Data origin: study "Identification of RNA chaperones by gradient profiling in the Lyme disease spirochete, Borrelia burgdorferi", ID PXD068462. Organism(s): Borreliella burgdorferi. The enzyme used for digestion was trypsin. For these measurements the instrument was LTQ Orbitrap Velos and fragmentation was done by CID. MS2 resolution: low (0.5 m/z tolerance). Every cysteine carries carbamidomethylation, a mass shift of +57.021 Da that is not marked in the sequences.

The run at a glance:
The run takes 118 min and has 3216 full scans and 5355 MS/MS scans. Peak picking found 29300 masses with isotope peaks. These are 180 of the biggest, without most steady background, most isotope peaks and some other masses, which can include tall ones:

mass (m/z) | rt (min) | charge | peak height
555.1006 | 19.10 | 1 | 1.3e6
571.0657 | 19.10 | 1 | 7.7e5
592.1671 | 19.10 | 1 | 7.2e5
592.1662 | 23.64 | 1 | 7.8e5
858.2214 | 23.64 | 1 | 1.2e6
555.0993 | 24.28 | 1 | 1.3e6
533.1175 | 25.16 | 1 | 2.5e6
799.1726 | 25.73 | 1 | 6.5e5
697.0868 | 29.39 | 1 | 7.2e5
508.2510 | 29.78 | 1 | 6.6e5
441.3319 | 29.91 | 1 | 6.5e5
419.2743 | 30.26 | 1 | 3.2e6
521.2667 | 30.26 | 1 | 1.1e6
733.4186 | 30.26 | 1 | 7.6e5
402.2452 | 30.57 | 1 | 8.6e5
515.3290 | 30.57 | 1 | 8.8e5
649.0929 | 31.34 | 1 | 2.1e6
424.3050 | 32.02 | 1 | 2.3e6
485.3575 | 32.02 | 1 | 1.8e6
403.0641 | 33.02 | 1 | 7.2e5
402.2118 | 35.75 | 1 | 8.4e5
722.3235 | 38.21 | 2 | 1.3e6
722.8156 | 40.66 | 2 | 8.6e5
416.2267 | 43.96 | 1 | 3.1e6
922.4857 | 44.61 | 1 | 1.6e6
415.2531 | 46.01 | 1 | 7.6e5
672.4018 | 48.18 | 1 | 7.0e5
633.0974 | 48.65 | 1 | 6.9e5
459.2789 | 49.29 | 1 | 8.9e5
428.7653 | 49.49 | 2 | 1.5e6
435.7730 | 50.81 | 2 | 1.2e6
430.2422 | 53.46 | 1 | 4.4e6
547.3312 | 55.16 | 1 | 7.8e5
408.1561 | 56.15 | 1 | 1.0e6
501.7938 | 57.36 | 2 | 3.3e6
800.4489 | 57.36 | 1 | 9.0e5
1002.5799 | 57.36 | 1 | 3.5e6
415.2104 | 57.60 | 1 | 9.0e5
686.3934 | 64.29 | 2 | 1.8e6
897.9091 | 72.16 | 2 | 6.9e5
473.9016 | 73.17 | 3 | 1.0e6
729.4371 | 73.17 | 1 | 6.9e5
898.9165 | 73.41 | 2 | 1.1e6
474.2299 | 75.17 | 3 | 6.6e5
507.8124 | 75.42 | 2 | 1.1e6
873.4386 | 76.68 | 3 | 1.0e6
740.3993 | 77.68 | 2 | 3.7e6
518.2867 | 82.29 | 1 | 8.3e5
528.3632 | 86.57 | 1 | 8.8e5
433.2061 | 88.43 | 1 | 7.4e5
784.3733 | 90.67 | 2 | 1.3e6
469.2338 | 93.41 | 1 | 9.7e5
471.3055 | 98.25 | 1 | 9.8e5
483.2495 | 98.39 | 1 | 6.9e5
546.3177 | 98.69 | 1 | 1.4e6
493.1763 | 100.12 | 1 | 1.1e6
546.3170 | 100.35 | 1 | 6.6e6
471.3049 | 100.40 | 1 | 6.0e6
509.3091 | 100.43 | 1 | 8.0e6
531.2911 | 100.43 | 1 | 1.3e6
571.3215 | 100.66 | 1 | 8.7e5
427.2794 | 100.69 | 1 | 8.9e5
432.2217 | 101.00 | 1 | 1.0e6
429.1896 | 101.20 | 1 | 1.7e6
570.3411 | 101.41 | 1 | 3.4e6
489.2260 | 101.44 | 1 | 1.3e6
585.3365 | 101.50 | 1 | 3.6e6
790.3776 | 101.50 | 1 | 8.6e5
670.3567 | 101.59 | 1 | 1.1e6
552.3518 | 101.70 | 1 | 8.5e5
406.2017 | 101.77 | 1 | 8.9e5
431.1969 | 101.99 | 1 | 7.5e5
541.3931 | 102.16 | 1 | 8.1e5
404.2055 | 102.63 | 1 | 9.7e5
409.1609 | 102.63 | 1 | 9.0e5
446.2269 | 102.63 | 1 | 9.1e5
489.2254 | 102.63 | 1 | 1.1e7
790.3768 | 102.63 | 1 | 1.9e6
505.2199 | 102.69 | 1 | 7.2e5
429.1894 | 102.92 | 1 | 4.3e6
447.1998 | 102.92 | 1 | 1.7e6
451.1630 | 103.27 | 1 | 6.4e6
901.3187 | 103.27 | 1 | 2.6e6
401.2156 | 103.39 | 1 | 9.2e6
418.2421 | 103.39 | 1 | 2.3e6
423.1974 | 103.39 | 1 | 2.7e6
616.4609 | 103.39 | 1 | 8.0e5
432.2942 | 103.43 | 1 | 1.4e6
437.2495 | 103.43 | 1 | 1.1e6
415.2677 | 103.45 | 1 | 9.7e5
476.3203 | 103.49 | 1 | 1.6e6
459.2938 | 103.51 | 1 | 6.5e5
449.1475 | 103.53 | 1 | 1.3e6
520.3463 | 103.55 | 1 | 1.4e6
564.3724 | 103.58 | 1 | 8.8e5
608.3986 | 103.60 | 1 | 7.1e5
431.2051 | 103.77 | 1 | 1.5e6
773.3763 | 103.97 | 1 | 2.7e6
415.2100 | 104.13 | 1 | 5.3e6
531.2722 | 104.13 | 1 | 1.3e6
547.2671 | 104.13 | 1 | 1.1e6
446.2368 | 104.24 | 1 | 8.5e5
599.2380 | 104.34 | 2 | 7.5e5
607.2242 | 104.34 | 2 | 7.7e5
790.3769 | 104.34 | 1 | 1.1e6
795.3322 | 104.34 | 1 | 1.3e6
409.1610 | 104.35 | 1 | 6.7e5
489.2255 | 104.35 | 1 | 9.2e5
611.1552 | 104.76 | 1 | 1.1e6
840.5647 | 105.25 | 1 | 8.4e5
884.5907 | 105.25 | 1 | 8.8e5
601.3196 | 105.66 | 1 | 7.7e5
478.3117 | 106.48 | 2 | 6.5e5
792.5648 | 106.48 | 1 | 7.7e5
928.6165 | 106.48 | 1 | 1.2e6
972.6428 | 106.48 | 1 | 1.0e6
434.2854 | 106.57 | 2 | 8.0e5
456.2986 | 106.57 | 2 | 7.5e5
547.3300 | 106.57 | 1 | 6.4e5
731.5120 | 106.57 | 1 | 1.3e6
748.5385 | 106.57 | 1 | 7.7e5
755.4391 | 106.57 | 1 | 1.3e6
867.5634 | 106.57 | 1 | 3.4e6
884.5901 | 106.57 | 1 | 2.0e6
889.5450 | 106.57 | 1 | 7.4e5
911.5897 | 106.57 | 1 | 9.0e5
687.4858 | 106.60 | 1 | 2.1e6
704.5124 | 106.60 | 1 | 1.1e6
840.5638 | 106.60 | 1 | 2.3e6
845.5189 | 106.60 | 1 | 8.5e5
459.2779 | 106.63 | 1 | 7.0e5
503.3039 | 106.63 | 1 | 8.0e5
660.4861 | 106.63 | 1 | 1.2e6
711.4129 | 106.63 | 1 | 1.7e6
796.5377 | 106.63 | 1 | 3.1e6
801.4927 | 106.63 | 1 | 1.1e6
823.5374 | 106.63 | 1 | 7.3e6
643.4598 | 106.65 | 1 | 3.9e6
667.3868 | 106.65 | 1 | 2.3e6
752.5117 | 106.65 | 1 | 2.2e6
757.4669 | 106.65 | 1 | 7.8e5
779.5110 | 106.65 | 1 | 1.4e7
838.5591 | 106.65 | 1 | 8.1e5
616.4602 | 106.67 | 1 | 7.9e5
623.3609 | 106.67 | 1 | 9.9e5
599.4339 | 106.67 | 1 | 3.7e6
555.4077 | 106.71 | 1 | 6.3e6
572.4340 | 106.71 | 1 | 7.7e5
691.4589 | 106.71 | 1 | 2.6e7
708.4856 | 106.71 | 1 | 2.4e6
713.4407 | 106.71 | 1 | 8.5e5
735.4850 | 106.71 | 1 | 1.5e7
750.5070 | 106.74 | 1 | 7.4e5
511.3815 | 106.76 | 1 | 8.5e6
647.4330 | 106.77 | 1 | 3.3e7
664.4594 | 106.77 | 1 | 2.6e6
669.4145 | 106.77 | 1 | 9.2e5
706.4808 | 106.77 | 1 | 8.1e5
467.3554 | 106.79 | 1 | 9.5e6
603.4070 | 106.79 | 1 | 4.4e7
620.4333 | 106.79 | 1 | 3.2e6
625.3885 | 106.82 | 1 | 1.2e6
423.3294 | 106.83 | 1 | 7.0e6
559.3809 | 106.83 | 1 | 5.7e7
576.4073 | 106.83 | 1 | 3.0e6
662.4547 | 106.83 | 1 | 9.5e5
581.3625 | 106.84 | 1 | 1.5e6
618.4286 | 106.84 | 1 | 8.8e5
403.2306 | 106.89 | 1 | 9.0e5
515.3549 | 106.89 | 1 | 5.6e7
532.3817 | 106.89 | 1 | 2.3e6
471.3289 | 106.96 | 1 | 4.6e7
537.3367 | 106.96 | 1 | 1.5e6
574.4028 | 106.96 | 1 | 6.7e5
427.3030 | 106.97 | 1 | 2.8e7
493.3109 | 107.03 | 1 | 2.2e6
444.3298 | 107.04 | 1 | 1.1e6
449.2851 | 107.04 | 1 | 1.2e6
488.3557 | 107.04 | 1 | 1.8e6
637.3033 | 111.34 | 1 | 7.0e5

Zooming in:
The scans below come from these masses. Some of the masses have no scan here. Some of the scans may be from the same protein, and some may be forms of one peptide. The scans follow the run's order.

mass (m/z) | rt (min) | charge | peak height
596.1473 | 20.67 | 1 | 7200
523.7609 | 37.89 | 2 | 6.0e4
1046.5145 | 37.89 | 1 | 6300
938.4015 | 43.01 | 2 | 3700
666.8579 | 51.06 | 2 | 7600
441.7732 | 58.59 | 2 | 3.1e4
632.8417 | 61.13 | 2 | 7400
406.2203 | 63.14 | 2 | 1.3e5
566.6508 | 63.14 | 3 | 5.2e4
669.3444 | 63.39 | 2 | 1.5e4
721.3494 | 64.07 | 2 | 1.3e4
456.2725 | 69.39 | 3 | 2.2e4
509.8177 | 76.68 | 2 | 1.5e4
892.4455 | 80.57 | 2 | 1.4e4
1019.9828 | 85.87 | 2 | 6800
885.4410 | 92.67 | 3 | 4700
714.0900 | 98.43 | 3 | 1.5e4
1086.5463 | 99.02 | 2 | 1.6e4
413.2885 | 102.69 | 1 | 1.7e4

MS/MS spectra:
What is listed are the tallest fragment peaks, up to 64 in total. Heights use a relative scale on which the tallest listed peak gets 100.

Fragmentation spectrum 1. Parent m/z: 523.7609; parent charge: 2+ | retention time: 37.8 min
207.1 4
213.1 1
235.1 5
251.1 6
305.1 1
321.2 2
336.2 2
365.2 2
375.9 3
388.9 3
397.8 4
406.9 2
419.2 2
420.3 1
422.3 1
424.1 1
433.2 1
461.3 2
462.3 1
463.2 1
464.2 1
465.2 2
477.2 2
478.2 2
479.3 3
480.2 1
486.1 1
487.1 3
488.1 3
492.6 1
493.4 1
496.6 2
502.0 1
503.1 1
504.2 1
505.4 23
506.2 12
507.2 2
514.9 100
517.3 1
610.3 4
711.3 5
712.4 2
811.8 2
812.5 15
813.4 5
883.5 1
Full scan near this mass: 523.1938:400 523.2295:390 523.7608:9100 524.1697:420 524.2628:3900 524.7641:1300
Candidate peptides:
1. YATTSTGFAK: confident
Peak annotations:
207.1 4 a2
213.1 1 ?
235.1 5 b2
251.1 6 ?
305.1 1 ?
321.2 2 ?
336.2 2 b3
365.2 2 ?
375.9 3 ?
388.9 3 ?
397.8 4 y8-H2O++
406.9 2 ?
419.2 2 ?
420.3 1 ?
422.3 1 ?
424.1 1 ?
433.2 1 ?
461.3 2 ?
462.3 1 ?
463.2 1 ?
464.2 1 ?
465.2 2 ?
477.2 2 ?
478.2 2 ?
479.3 3 ?
480.2 1 ?
486.1 1 ?
487.1 3 ?
488.1 3 ?
492.6 1 ?
493.4 1 ?
496.6 2 ?
502.0 1 ?
503.1 1 ?
504.2 1 ?
505.4 23 ?
506.2 12 ?
507.2 2 ?
514.9 100 parent-H2O++
517.3 1 ?
610.3 4 y6
711.3 5 y7
712.4 2 y7 iso1
811.8 2 ?
812.5 15 y8
813.4 5 y8 iso1
883.5 1 ?

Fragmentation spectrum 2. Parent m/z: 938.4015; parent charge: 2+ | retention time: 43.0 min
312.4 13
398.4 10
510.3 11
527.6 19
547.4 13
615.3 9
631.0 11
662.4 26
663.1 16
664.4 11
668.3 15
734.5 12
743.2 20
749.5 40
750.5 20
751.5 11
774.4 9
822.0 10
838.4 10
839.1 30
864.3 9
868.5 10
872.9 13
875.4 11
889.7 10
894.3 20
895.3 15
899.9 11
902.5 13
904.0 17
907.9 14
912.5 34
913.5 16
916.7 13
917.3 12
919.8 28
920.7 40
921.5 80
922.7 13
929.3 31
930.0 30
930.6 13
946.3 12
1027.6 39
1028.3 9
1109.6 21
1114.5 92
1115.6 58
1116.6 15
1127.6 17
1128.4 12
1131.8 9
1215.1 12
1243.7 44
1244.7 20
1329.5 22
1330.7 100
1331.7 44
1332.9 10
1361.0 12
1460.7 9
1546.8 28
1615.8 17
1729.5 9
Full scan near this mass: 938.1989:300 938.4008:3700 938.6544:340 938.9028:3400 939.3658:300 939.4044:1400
Candidate peptides:
1. ISESESESDYSDSAEIK: confident
Peak annotations:
312.4 13 b3-H2O
398.4 10 ?
510.3 11 ?
527.6 19 ?
547.4 13 y5
615.3 9 b6-H2O
631.0 11 ?
662.4 26 y6
663.1 16 ?
664.4 11 ?
668.3 15 ?
734.5 12 ?
743.2 20 ?
749.5 40 y7
750.5 20 y7 iso1
751.5 11 ?
774.4 9 ?
822.0 10 ?
838.4 10 y15++
839.1 30 ?
864.3 9 ?
868.5 10 ?
872.9 13 ?
875.4 11 ?
889.7 10 ?
894.3 20 ?
895.3 15 ?
899.9 11 ?
902.5 13 ?
904.0 17 ?
907.9 14 ?
912.5 34 y8
913.5 16 y8 iso1
916.7 13 ?
917.3 12 ?
919.8 28 ?
920.7 40 ?
921.5 80 ?
922.7 13 ?
929.3 31 parent-H2O++
930.0 30 ?
930.6 13 ?
946.3 12 ?
1027.6 39 y9
1028.3 9 ?
1109.6 21 ?
1114.5 92 y10
1115.6 58 y10 iso1
1116.6 15 ?
1127.6 17 b10
1128.4 12 ?
1131.8 9 ?
1215.1 12 ?
1243.7 44 y11
1244.7 20 y11 iso1
1329.5 22 b12
1330.7 100 y12
1331.7 44 y12 iso1
1332.9 10 ?
1361.0 12 ?
1460.7 9 ?
1546.8 28 y14
1615.8 17 ?
1729.5 9 ?

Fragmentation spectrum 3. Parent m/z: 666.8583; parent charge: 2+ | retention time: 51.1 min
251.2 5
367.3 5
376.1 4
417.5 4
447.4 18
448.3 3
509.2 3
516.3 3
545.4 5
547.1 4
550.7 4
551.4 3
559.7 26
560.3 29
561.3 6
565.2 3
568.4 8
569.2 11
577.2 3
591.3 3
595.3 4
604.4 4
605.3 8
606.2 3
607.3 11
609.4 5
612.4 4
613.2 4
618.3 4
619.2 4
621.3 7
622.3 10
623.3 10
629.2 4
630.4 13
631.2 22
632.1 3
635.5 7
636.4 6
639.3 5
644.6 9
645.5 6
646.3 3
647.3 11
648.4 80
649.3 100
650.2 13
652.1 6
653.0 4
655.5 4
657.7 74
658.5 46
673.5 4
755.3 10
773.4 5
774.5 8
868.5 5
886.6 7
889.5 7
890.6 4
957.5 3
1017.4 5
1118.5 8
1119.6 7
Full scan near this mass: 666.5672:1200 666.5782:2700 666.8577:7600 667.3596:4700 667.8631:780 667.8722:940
Candidate peptides:
1. TLTQDTIIANSR: confident
Peak annotations:
251.2 5 ?
367.3 5 ?
376.1 4 y3
417.5 4 ?
447.4 18 y4
448.3 3 y4 iso1
509.2 3 ?
516.3 3 ?
545.4 5 ?
547.1 4 ?
550.7 4 ?
551.4 3 ?
559.7 26 y10++
560.3 29 y5
561.3 6 y5 iso1
565.2 3 ?
568.4 8 ?
569.2 11 ?
577.2 3 ?
591.3 3 ?
595.3 4 ?
604.4 4 ?
605.3 8 ?
606.2 3 ?
607.3 11 ?
609.4 5 ?
612.4 4 ?
613.2 4 ?
618.3 4 ?
619.2 4 ?
621.3 7 ?
622.3 10 ?
623.3 10 ?
629.2 4 ?
630.4 13 ?
631.2 22 ?
632.1 3 ?
635.5 7 ?
636.4 6 ?
639.3 5 ?
644.6 9 ?
645.5 6 ?
646.3 3 ?
647.3 11 ?
648.4 80 ?
649.3 100 ?
650.2 13 ?
652.1 6 ?
653.0 4 ?
655.5 4 y6-H2O
657.7 74 parent-H2O++
658.5 46 ?
673.5 4 y6
755.3 10 b7-H2O
773.4 5 b7
774.5 8 y7
868.5 5 b8-H2O
886.6 7 b8
889.5 7 y8
890.6 4 y8 iso1
957.5 3 b9
1017.4 5 ?
1118.5 8 y10
1119.6 7 y10 iso1

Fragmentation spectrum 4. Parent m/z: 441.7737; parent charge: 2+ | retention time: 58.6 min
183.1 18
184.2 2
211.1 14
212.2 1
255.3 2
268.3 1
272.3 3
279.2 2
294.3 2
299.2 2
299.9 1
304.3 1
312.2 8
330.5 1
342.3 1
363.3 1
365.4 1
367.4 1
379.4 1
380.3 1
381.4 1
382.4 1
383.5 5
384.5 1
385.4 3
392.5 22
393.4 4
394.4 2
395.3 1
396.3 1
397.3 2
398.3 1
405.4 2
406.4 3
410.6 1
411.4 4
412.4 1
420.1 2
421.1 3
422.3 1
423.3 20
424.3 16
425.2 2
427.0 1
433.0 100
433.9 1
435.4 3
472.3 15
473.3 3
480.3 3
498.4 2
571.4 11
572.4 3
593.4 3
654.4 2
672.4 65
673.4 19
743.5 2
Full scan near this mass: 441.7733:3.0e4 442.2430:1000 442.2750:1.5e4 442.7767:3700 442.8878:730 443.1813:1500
Candidate peptides: not identified

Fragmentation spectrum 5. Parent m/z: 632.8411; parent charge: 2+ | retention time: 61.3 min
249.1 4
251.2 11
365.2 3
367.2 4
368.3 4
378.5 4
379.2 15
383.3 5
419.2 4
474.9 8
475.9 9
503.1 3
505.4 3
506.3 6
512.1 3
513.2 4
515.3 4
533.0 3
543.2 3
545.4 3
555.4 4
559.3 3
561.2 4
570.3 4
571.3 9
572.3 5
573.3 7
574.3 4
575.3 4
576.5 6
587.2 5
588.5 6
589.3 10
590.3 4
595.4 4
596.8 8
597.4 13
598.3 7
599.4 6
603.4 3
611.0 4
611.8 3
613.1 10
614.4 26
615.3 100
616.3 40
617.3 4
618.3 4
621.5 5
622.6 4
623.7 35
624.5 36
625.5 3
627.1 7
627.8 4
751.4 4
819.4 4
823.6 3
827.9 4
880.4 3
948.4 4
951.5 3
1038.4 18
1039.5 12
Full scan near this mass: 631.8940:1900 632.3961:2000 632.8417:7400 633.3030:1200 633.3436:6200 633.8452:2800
Candidate peptides:
1. IIGTEGEFLASK: fairly confident
Peak annotations:
249.1 4 ?
251.2 11 ?
365.2 3 ?
367.2 4 ?
368.3 4 ?
378.5 4 ?
379.2 15 ?
383.3 5 ?
419.2 4 ?
474.9 8 ?
475.9 9 ?
503.1 3 ?
505.4 3 ?
506.3 6 ?
512.1 3 ?
513.2 4 ?
515.3 4 ?
533.0 3 ?
543.2 3 ?
545.4 3 ?
555.4 4 ?
559.3 3 ?
561.2 4 ?
570.3 4 ?
571.3 9 b6
572.3 5 ?
573.3 7 ?
574.3 4 ?
575.3 4 ?
576.5 6 ?
587.2 5 ?
588.5 6 ?
589.3 10 ?
590.3 4 ?
595.4 4 ?
596.8 8 ?
597.4 13 ?
598.3 7 ?
599.4 6 ?
603.4 3 ?
611.0 4 ?
611.8 3 ?
613.1 10 ?
614.4 26 ?
615.3 100 ?
616.3 40 ?
617.3 4 ?
618.3 4 ?
621.5 5 ?
622.6 4 ?
623.7 35 parent-H2O++
624.5 36 ?
625.5 3 ?
627.1 7 ?
627.8 4 ?
751.4 4 y7
819.4 4 ?
823.6 3 ?
827.9 4 ?
880.4 3 y8
948.4 4 ?
951.5 3 ?
1038.4 18 y10
1039.5 12 y10 iso1

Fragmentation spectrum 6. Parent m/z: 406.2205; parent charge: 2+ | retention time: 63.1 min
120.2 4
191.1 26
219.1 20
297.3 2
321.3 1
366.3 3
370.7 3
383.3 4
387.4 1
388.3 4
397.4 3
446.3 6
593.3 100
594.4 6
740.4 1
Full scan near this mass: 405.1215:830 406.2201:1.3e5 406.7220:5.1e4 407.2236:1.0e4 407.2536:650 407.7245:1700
Candidate peptides:
1. AFFEKGI: fairly confident
Peak annotations:
120.2 4 Imm-F
191.1 26 a2
219.1 20 b2
297.3 2 y5++
321.3 1 ?
366.3 3 b3
370.7 3 y6++
383.3 4 ?
387.4 1 ?
388.3 4 ?
397.4 3 parent-H2O++
446.3 6 y4
593.3 100 y5
594.4 6 y5 iso1
740.4 1 y6

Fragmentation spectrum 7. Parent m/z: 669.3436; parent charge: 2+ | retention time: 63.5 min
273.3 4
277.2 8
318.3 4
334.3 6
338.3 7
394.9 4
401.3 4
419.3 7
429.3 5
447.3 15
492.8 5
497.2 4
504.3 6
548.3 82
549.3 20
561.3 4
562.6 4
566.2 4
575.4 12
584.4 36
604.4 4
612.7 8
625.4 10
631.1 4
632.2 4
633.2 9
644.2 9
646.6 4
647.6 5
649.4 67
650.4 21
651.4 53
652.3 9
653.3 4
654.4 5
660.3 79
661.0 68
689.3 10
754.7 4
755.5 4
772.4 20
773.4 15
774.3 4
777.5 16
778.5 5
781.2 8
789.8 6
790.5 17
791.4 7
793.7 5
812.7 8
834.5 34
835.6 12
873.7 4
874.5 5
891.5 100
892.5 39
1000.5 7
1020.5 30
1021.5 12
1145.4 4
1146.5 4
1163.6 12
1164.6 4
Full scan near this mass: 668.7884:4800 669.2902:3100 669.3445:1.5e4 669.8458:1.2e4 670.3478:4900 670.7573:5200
Candidate peptides:
1. LGFEGGQTPLYR: confident
Peak annotations:
273.3 4 ?
277.2 8 ?
318.3 4 b3
334.3 6 ?
338.3 7 y2
394.9 4 ?
401.3 4 ?
419.3 7 a4
429.3 5 b4-H2O
447.3 15 b4
492.8 5 ?
497.2 4 ?
504.3 6 b5
548.3 82 y4
549.3 20 y4 iso1
561.3 4 b6
562.6 4 ?
566.2 4 ?
575.4 12 y10-H2O++
584.4 36 y10++
604.4 4 ?
612.7 8 ?
625.4 10 ?
631.1 4 ?
632.2 4 ?
633.2 9 ?
644.2 9 ?
646.6 4 ?
647.6 5 ?
649.4 67 y5
650.4 21 y5 iso1
651.4 53 ?
652.3 9 ?
653.3 4 ?
654.4 5 ?
660.3 79 parent-H2O++
661.0 68 ?
689.3 10 b7
754.7 4 ?
755.5 4 ?
772.4 20 b8-H2O
773.4 15 ?
774.3 4 ?
777.5 16 y6
778.5 5 y6 iso1
781.2 8 ?
789.8 6 ?
790.5 17 b8
791.4 7 b8 iso1
793.7 5 ?
812.7 8 ?
834.5 34 y7
835.6 12 y7 iso1
873.7 4 ?
874.5 5 y8-NH3
891.5 100 y8
892.5 39 y8 iso1
1000.5 7 b10
1020.5 30 y9
1021.5 12 y9 iso1
1145.4 4 ?
1146.5 4 ?
1163.6 12 b11
1164.6 4 b11 iso1

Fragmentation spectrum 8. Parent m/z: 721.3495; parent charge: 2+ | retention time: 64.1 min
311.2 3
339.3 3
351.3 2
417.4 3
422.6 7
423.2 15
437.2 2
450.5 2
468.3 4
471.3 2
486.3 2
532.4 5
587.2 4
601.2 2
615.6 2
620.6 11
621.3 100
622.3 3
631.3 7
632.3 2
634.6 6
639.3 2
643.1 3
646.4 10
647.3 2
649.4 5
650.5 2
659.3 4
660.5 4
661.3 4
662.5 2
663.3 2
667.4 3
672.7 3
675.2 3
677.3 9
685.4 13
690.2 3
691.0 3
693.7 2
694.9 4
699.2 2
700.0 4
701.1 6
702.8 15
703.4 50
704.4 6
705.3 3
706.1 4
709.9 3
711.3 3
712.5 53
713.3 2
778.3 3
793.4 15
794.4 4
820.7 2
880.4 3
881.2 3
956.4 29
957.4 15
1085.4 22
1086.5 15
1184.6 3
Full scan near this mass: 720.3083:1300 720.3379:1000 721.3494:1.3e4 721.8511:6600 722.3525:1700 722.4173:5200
Candidate peptides:
1. VGTVEYFNDIER: confident
Peak annotations:
311.2 3 ?
339.3 3 b4-H2O
351.3 2 ?
417.4 3 y3
422.6 7 ?
423.2 15 ?
437.2 2 ?
450.5 2 ?
468.3 4 b5-H2O
471.3 2 ?
486.3 2 b5
532.4 5 y4
587.2 4 ?
601.2 2 ?
615.6 2 ?
620.6 11 ?
621.3 100 ?
622.3 3 ?
631.3 7 b6-H2O
632.3 2 b6-H2O iso1
634.6 6 ?
639.3 2 ?
643.1 3 ?
646.4 10 y5
647.3 2 y5 iso1
649.4 5 b6
650.5 2 b6 iso1
659.3 4 ?
660.5 4 ?
661.3 4 ?
662.5 2 ?
663.3 2 ?
667.4 3 ?
672.7 3 ?
675.2 3 ?
677.3 9 ?
685.4 13 ?
690.2 3 ?
691.0 3 ?
693.7 2 ?
694.9 4 ?
699.2 2 ?
700.0 4 ?
701.1 6 ?
702.8 15 ?
703.4 50 ?
704.4 6 ?
705.3 3 ?
706.1 4 ?
709.9 3 ?
711.3 3 ?
712.5 53 parent-H2O++
713.3 2 ?
778.3 3 ?
793.4 15 y6
794.4 4 y6 iso1
820.7 2 ?
880.4 3 ?
881.2 3 ?
956.4 29 y7
957.4 15 y7 iso1
1085.4 22 y8
1086.5 15 y8 iso1
1184.6 3 y9

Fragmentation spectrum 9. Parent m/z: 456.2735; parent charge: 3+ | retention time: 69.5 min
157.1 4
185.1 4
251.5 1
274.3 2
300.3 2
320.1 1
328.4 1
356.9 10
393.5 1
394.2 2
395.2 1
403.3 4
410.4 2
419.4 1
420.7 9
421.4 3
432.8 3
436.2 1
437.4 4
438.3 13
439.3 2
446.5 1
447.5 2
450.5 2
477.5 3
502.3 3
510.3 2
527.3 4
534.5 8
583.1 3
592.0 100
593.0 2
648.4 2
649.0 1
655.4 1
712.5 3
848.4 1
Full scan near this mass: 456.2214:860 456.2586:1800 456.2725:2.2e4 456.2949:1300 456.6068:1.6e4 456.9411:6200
Candidate peptides:
1. ALDNIKPLVEVR: confident
Peak annotations:
157.1 4 ?
185.1 4 b2
251.5 1 ?
274.3 2 ?
300.3 2 ?
320.1 1 ?
328.4 1 ?
356.9 10 y6++
393.5 1 ?
394.2 2 ?
395.2 1 ?
403.3 4 y3
410.4 2 ?
419.4 1 ?
420.7 9 y7++
421.4 3 ?
432.8 3 ?
436.2 1 ?
437.4 4 ?
438.3 13 ?
439.3 2 ?
446.5 1 ?
447.5 2 ?
450.5 2 parent-H2O+++
477.5 3 y8++
502.3 3 y4
510.3 2 ?
527.3 4 b5
534.5 8 y9++
583.1 3 ?
592.0 100 y10++
593.0 2 ?
648.4 2 y11++
649.0 1 ?
655.4 1 b6
712.5 3 y6
848.4 1 ?

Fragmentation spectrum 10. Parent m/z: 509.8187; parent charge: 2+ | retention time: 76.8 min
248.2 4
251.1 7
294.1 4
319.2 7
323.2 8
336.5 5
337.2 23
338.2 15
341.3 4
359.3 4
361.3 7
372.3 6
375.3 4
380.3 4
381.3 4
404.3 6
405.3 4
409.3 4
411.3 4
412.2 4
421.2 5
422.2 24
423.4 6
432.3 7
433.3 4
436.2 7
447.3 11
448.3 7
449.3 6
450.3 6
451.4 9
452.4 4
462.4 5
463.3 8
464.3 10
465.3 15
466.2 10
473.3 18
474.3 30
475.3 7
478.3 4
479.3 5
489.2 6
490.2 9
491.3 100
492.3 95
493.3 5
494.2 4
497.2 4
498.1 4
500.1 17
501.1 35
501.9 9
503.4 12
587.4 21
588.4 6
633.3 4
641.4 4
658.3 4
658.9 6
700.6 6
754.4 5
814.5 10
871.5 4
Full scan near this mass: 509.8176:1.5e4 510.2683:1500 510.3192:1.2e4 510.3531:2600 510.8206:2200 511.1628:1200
Candidate peptides:
1. FGNLILITK: confident
Peak annotations:
248.2 4 y2
251.1 7 ?
294.1 4 ?
319.2 7 b3
323.2 8 ?
336.5 5 ?
337.2 23 ?
338.2 15 ?
341.3 4 ?
359.3 4 ?
361.3 7 y3
372.3 6 ?
375.3 4 ?
380.3 4 ?
381.3 4 ?
404.3 6 ?
405.3 4 ?
409.3 4 ?
411.3 4 ?
412.2 4 ?
421.2 5 ?
422.2 24 ?
423.4 6 ?
432.3 7 b4
433.3 4 ?
436.2 7 ?
447.3 11 ?
448.3 7 ?
449.3 6 ?
450.3 6 ?
451.4 9 ?
452.4 4 ?
462.4 5 ?
463.3 8 ?
464.3 10 ?
465.3 15 ?
466.2 10 ?
473.3 18 ?
474.3 30 y4
475.3 7 y4 iso1
478.3 4 ?
479.3 5 ?
489.2 6 ?
490.2 9 ?
491.3 100 ?
492.3 95 ?
493.3 5 ?
494.2 4 ?
497.2 4 ?
498.1 4 ?
500.1 17 ?
501.1 35 parent-H2O++
501.9 9 ?
503.4 12 ?
587.4 21 y5
588.4 6 y5 iso1
633.3 4 ?
641.4 4 b6-NH3
658.3 4 b6
658.9 6 ?
700.6 6 y6
754.4 5 b7-NH3
814.5 10 y7
871.5 4 y8

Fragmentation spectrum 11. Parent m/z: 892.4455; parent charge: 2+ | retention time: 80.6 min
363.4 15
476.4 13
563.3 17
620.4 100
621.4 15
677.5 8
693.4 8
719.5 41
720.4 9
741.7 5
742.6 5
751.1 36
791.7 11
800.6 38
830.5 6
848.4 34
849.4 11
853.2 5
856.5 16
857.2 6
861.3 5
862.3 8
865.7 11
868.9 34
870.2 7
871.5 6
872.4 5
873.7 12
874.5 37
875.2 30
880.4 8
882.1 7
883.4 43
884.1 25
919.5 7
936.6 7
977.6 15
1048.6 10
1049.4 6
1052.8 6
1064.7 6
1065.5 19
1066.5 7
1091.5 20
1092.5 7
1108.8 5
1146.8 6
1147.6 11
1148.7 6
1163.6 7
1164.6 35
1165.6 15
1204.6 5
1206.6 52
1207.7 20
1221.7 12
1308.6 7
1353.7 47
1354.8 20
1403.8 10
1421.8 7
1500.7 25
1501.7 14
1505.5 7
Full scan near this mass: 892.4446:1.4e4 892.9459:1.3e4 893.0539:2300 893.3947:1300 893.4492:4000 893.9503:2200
Candidate peptides:
1. IAVFFDNEEVGSLTSR: confident
Peak annotations:
363.4 15 y3
476.4 13 y4
563.3 17 y5
620.4 100 y6
621.4 15 y6 iso1
677.5 8 y12++
693.4 8 b6
719.5 41 y7
720.4 9 y7 iso1
741.7 5 ?
742.6 5 ?
751.1 36 y13++
791.7 11 ?
800.6 38 y14++
830.5 6 y8-H2O
848.4 34 y8
849.4 11 y8 iso1
853.2 5 ?
856.5 16 ?
857.2 6 ?
861.3 5 ?
862.3 8 ?
865.7 11 ?
868.9 34 ?
870.2 7 ?
871.5 6 ?
872.4 5 ?
873.7 12 ?
874.5 37 ?
875.2 30 ?
880.4 8 ?
882.1 7 ?
883.4 43 parent-H2O++
884.1 25 ?
919.5 7 b8-NH3
936.6 7 b8
977.6 15 y9
1048.6 10 b9-NH3
1049.4 6 b9-NH3 iso1
1052.8 6 ?
1064.7 6 ?
1065.5 19 b9
1066.5 7 b9 iso1
1091.5 20 y10
1092.5 7 y10 iso1
1108.8 5 ?
1146.8 6 ?
1147.6 11 b10-NH3
1148.7 6 b10-NH3 iso1
1163.6 7 ?
1164.6 35 b10
1165.6 15 b10 iso1
1204.6 5 b11-NH3
1206.6 52 y11
1207.7 20 y11 iso1
1221.7 12 b11
1308.6 7 b12
1353.7 47 y12
1354.8 20 y12 iso1
1403.8 10 b13-H2O
1421.8 7 b13
1500.7 25 y13
1501.7 14 y13 iso1
1505.5 7 ?

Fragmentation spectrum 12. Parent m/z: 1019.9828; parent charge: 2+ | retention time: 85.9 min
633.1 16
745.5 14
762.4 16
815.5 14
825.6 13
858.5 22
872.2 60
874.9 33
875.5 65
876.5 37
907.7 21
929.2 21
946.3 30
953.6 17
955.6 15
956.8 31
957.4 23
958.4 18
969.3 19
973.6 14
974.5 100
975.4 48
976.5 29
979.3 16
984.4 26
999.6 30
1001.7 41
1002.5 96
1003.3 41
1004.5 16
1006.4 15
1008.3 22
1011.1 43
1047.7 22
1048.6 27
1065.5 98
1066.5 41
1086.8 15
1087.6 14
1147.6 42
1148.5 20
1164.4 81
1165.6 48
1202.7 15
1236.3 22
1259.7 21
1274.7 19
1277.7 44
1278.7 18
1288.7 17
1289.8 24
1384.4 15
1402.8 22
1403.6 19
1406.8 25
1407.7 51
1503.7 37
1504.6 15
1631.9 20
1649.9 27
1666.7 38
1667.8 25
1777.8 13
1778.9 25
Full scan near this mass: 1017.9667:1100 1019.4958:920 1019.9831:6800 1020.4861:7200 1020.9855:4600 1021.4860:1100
Candidate peptides:
1. VCIYTNSNIVLEEIENE: confident
Peak annotations:
633.1 16 y5
745.5 14 ?
762.4 16 y6
815.5 14 ?
825.6 13 ?
858.5 22 ?
872.2 60 ?
874.9 33 ?
875.5 65 y7
876.5 37 y7 iso1
907.7 21 ?
929.2 21 ?
946.3 30 ?
953.6 17 ?
955.6 15 ?
956.8 31 ?
957.4 23 y8-NH3
958.4 18 y8-NH3 iso1
969.3 19 ?
973.6 14 ?
974.5 100 y8
975.4 48 y8 iso1
976.5 29 ?
979.3 16 ?
984.4 26 ?
999.6 30 ?
1001.7 41 ?
1002.5 96 ?
1003.3 41 ?
1004.5 16 ?
1006.4 15 ?
1008.3 22 ?
1011.1 43 parent-H2O++
1047.7 22 ?
1048.6 27 ?
1065.5 98 b9
1066.5 41 b9 iso1
1086.8 15 ?
1087.6 14 ?
1147.6 42 ?
1148.5 20 ?
1164.4 81 b10
1165.6 48 b10 iso1
1202.7 15 ?
1236.3 22 ?
1259.7 21 b11-H2O
1274.7 19 ?
1277.7 44 b11
1278.7 18 b11 iso1
1288.7 17 y11
1289.8 24 ?
1384.4 15 ?
1402.8 22 y12
1403.6 19 y12 iso1
1406.8 25 b12
1407.7 51 ?
1503.7 37 y13
1504.6 15 y13 iso1
1631.9 20 b14-NH3
1649.9 27 ?
1666.7 38 y14
1667.8 25 y14 iso1
1777.8 13 b15
1778.9 25 ?

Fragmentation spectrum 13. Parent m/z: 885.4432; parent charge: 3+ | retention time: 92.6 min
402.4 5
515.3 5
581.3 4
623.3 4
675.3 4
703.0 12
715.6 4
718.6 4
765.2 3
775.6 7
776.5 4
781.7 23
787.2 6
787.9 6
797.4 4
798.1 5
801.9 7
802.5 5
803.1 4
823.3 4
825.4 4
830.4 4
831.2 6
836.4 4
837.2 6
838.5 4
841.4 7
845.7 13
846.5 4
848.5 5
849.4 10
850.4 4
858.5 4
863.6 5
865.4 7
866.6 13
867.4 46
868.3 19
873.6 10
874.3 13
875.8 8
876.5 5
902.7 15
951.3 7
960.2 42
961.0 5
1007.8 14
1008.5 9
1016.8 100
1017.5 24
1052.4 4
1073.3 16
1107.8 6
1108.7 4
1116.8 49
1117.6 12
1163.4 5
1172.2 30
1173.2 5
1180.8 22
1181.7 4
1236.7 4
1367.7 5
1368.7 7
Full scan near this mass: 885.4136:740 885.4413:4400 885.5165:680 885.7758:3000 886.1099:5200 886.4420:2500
Candidate peptides:
1. FFQSLLDNSPTPYHLVNYIEEK: fairly confident
Peak annotations:
402.4 5 ?
515.3 5 ?
581.3 4 ?
623.3 4 b5
675.3 4 ?
703.0 12 y11++
715.6 4 ?
718.6 4 ?
765.2 3 ?
775.6 7 ?
776.5 4 ?
781.7 23 y20-H2O+++ or y20-NH3+++
787.2 6 ?
787.9 6 ?
797.4 4 ?
798.1 5 ?
801.9 7 y13++
802.5 5 ?
803.1 4 ?
823.3 4 ?
825.4 4 ?
830.4 4 ?
831.2 6 ?
836.4 4 ?
837.2 6 ?
838.5 4 ?
841.4 7 ?
845.7 13 y14++
846.5 4 ?
848.5 5 ?
849.4 10 ?
850.4 4 ?
858.5 4 ?
863.6 5 ?
865.4 7 ?
866.6 13 ?
867.4 46 ?
868.3 19 ?
873.6 10 ?
874.3 13 ?
875.8 8 ?
876.5 5 y7-H2O
902.7 15 y15++
951.3 7 ?
960.2 42 y16++
961.0 5 ?
1007.8 14 ?
1008.5 9 ?
1016.8 100 y17++
1017.5 24 ?
1052.4 4 b9
1073.3 16 y18++
1107.8 6 ?
1108.7 4 ?
1116.8 49 y19++
1117.6 12 ?
1163.4 5 ?
1172.2 30 ?
1173.2 5 ?
1180.8 22 y20++
1181.7 4 ?
1236.7 4 ?
1367.7 5 ?
1368.7 7 ?

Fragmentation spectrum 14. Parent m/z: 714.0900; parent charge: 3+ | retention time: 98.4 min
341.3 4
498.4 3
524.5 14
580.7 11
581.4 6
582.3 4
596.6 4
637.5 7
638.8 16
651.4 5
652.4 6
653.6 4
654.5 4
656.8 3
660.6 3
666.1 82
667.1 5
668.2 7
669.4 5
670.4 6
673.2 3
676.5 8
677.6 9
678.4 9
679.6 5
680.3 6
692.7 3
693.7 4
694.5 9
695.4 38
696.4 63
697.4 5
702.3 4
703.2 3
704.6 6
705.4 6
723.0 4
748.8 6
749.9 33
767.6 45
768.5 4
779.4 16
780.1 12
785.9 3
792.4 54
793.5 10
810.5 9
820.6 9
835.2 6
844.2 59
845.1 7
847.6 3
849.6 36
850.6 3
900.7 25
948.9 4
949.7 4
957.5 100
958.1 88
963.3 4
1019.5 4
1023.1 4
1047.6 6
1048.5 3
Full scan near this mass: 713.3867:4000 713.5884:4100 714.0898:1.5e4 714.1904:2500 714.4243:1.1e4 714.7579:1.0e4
Candidate peptides:
1. LINIENIGIIPNLAIHLNR: confident
Peak annotations:
341.3 4 b3
498.4 3 ?
524.5 14 y9++
580.7 11 y10++
581.4 6 ?
582.3 4 ?
596.6 4 ?
637.5 7 y11++
638.8 16 y17+++
651.4 5 ?
652.4 6 y5
653.6 4 ?
654.5 4 ?
656.8 3 ?
660.6 3 ?
666.1 82 y12++
667.1 5 ?
668.2 7 ?
669.4 5 ?
670.4 6 ?
673.2 3 ?
676.5 8 y18+++
677.6 9 ?
678.4 9 ?
679.6 5 ?
680.3 6 ?
692.7 3 ?
693.7 4 ?
694.5 9 ?
695.4 38 ?
696.4 63 ?
697.4 5 ?
702.3 4 ?
703.2 3 ?
704.6 6 ?
705.4 6 ?
723.0 4 ?
748.8 6 ?
749.9 33 ?
767.6 45 ?
768.5 4 ?
779.4 16 y14++
780.1 12 ?
785.9 3 ?
792.4 54 b15-H2O++ or b7-H2O
793.5 10 ?
810.5 9 b7
820.6 9 ?
835.2 6 ?
844.2 59 y15++
845.1 7 ?
847.6 3 ?
849.6 36 b8-H2O
850.6 3 b8-H2O iso1
900.7 25 y16++
948.9 4 ?
949.7 4 ?
957.5 100 y17++
958.1 88 ?
963.3 4 ?
1019.5 4 ?
1023.1 4 ?
1047.6 6 y9
1048.5 3 y9 iso1

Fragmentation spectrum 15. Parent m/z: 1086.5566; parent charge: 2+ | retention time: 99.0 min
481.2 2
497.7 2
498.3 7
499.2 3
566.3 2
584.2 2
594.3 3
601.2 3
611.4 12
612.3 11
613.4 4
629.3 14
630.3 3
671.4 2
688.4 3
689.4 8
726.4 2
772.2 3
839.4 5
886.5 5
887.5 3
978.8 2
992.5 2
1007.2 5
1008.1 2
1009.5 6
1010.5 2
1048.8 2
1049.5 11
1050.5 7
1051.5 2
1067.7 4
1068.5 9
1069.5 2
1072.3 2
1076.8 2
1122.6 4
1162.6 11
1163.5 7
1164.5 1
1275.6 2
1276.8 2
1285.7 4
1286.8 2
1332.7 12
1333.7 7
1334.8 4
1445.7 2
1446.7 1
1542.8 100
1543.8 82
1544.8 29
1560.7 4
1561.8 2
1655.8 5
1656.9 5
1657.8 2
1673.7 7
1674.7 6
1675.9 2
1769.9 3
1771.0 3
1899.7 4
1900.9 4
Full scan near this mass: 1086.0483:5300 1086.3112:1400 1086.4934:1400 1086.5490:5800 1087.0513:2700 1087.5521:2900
Candidate peptides: none found

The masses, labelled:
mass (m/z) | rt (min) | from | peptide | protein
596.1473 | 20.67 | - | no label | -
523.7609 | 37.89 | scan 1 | YATTSTGFAK | apeB
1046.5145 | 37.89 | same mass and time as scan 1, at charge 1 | YATTSTGFAK | apeB
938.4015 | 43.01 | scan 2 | ISESESESDYSDSAEIK | ospD
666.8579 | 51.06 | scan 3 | TLTQDTIIANSR | nagB
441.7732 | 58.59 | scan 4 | no label | -
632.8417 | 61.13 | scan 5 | IIGTEGEFLASK | apeB
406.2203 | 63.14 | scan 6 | AFFEKGI | apeB
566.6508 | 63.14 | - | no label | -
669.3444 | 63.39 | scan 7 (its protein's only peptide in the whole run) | LGFEGGQTPLYR | rplO (rests on one peptide)
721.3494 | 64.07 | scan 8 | VGTVEYFNDIER | nagB
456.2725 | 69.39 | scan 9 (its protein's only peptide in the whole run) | ALDNIKPLVEVR | rpsG (rests on one peptide)
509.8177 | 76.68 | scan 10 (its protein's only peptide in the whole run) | FGNLILITK | dnaJ (rests on one peptide)
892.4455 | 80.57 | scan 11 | IAVFFDNEEVGSLTSR | apeB
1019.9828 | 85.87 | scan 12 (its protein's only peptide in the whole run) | VCIYTNSNIVLEEIENE | hslV (rests on one peptide)
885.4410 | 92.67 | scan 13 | FFQSLLDNSPTPYHLVNYIEEK | apeB
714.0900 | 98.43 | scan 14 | LINIENIGIIPNLAIHLNR | apeB
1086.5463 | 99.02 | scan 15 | no label | -
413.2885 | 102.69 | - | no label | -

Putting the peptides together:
- Scans 1, 5, 6, 11, 13 and 14: 6 peptides of Probable M18 family aminopeptidase 2 (apeB, O51572). These scans cover residues 11-32, 142-160, 214-225, 250-265, 338-347 and 417-423 of its 423 residues.
- Scans 3 and 8: 2 peptides of Glucosamine-6-phosphate deaminase (nagB, O30564). These scans cover residues 161-172 and 249-260 of its 268 residues.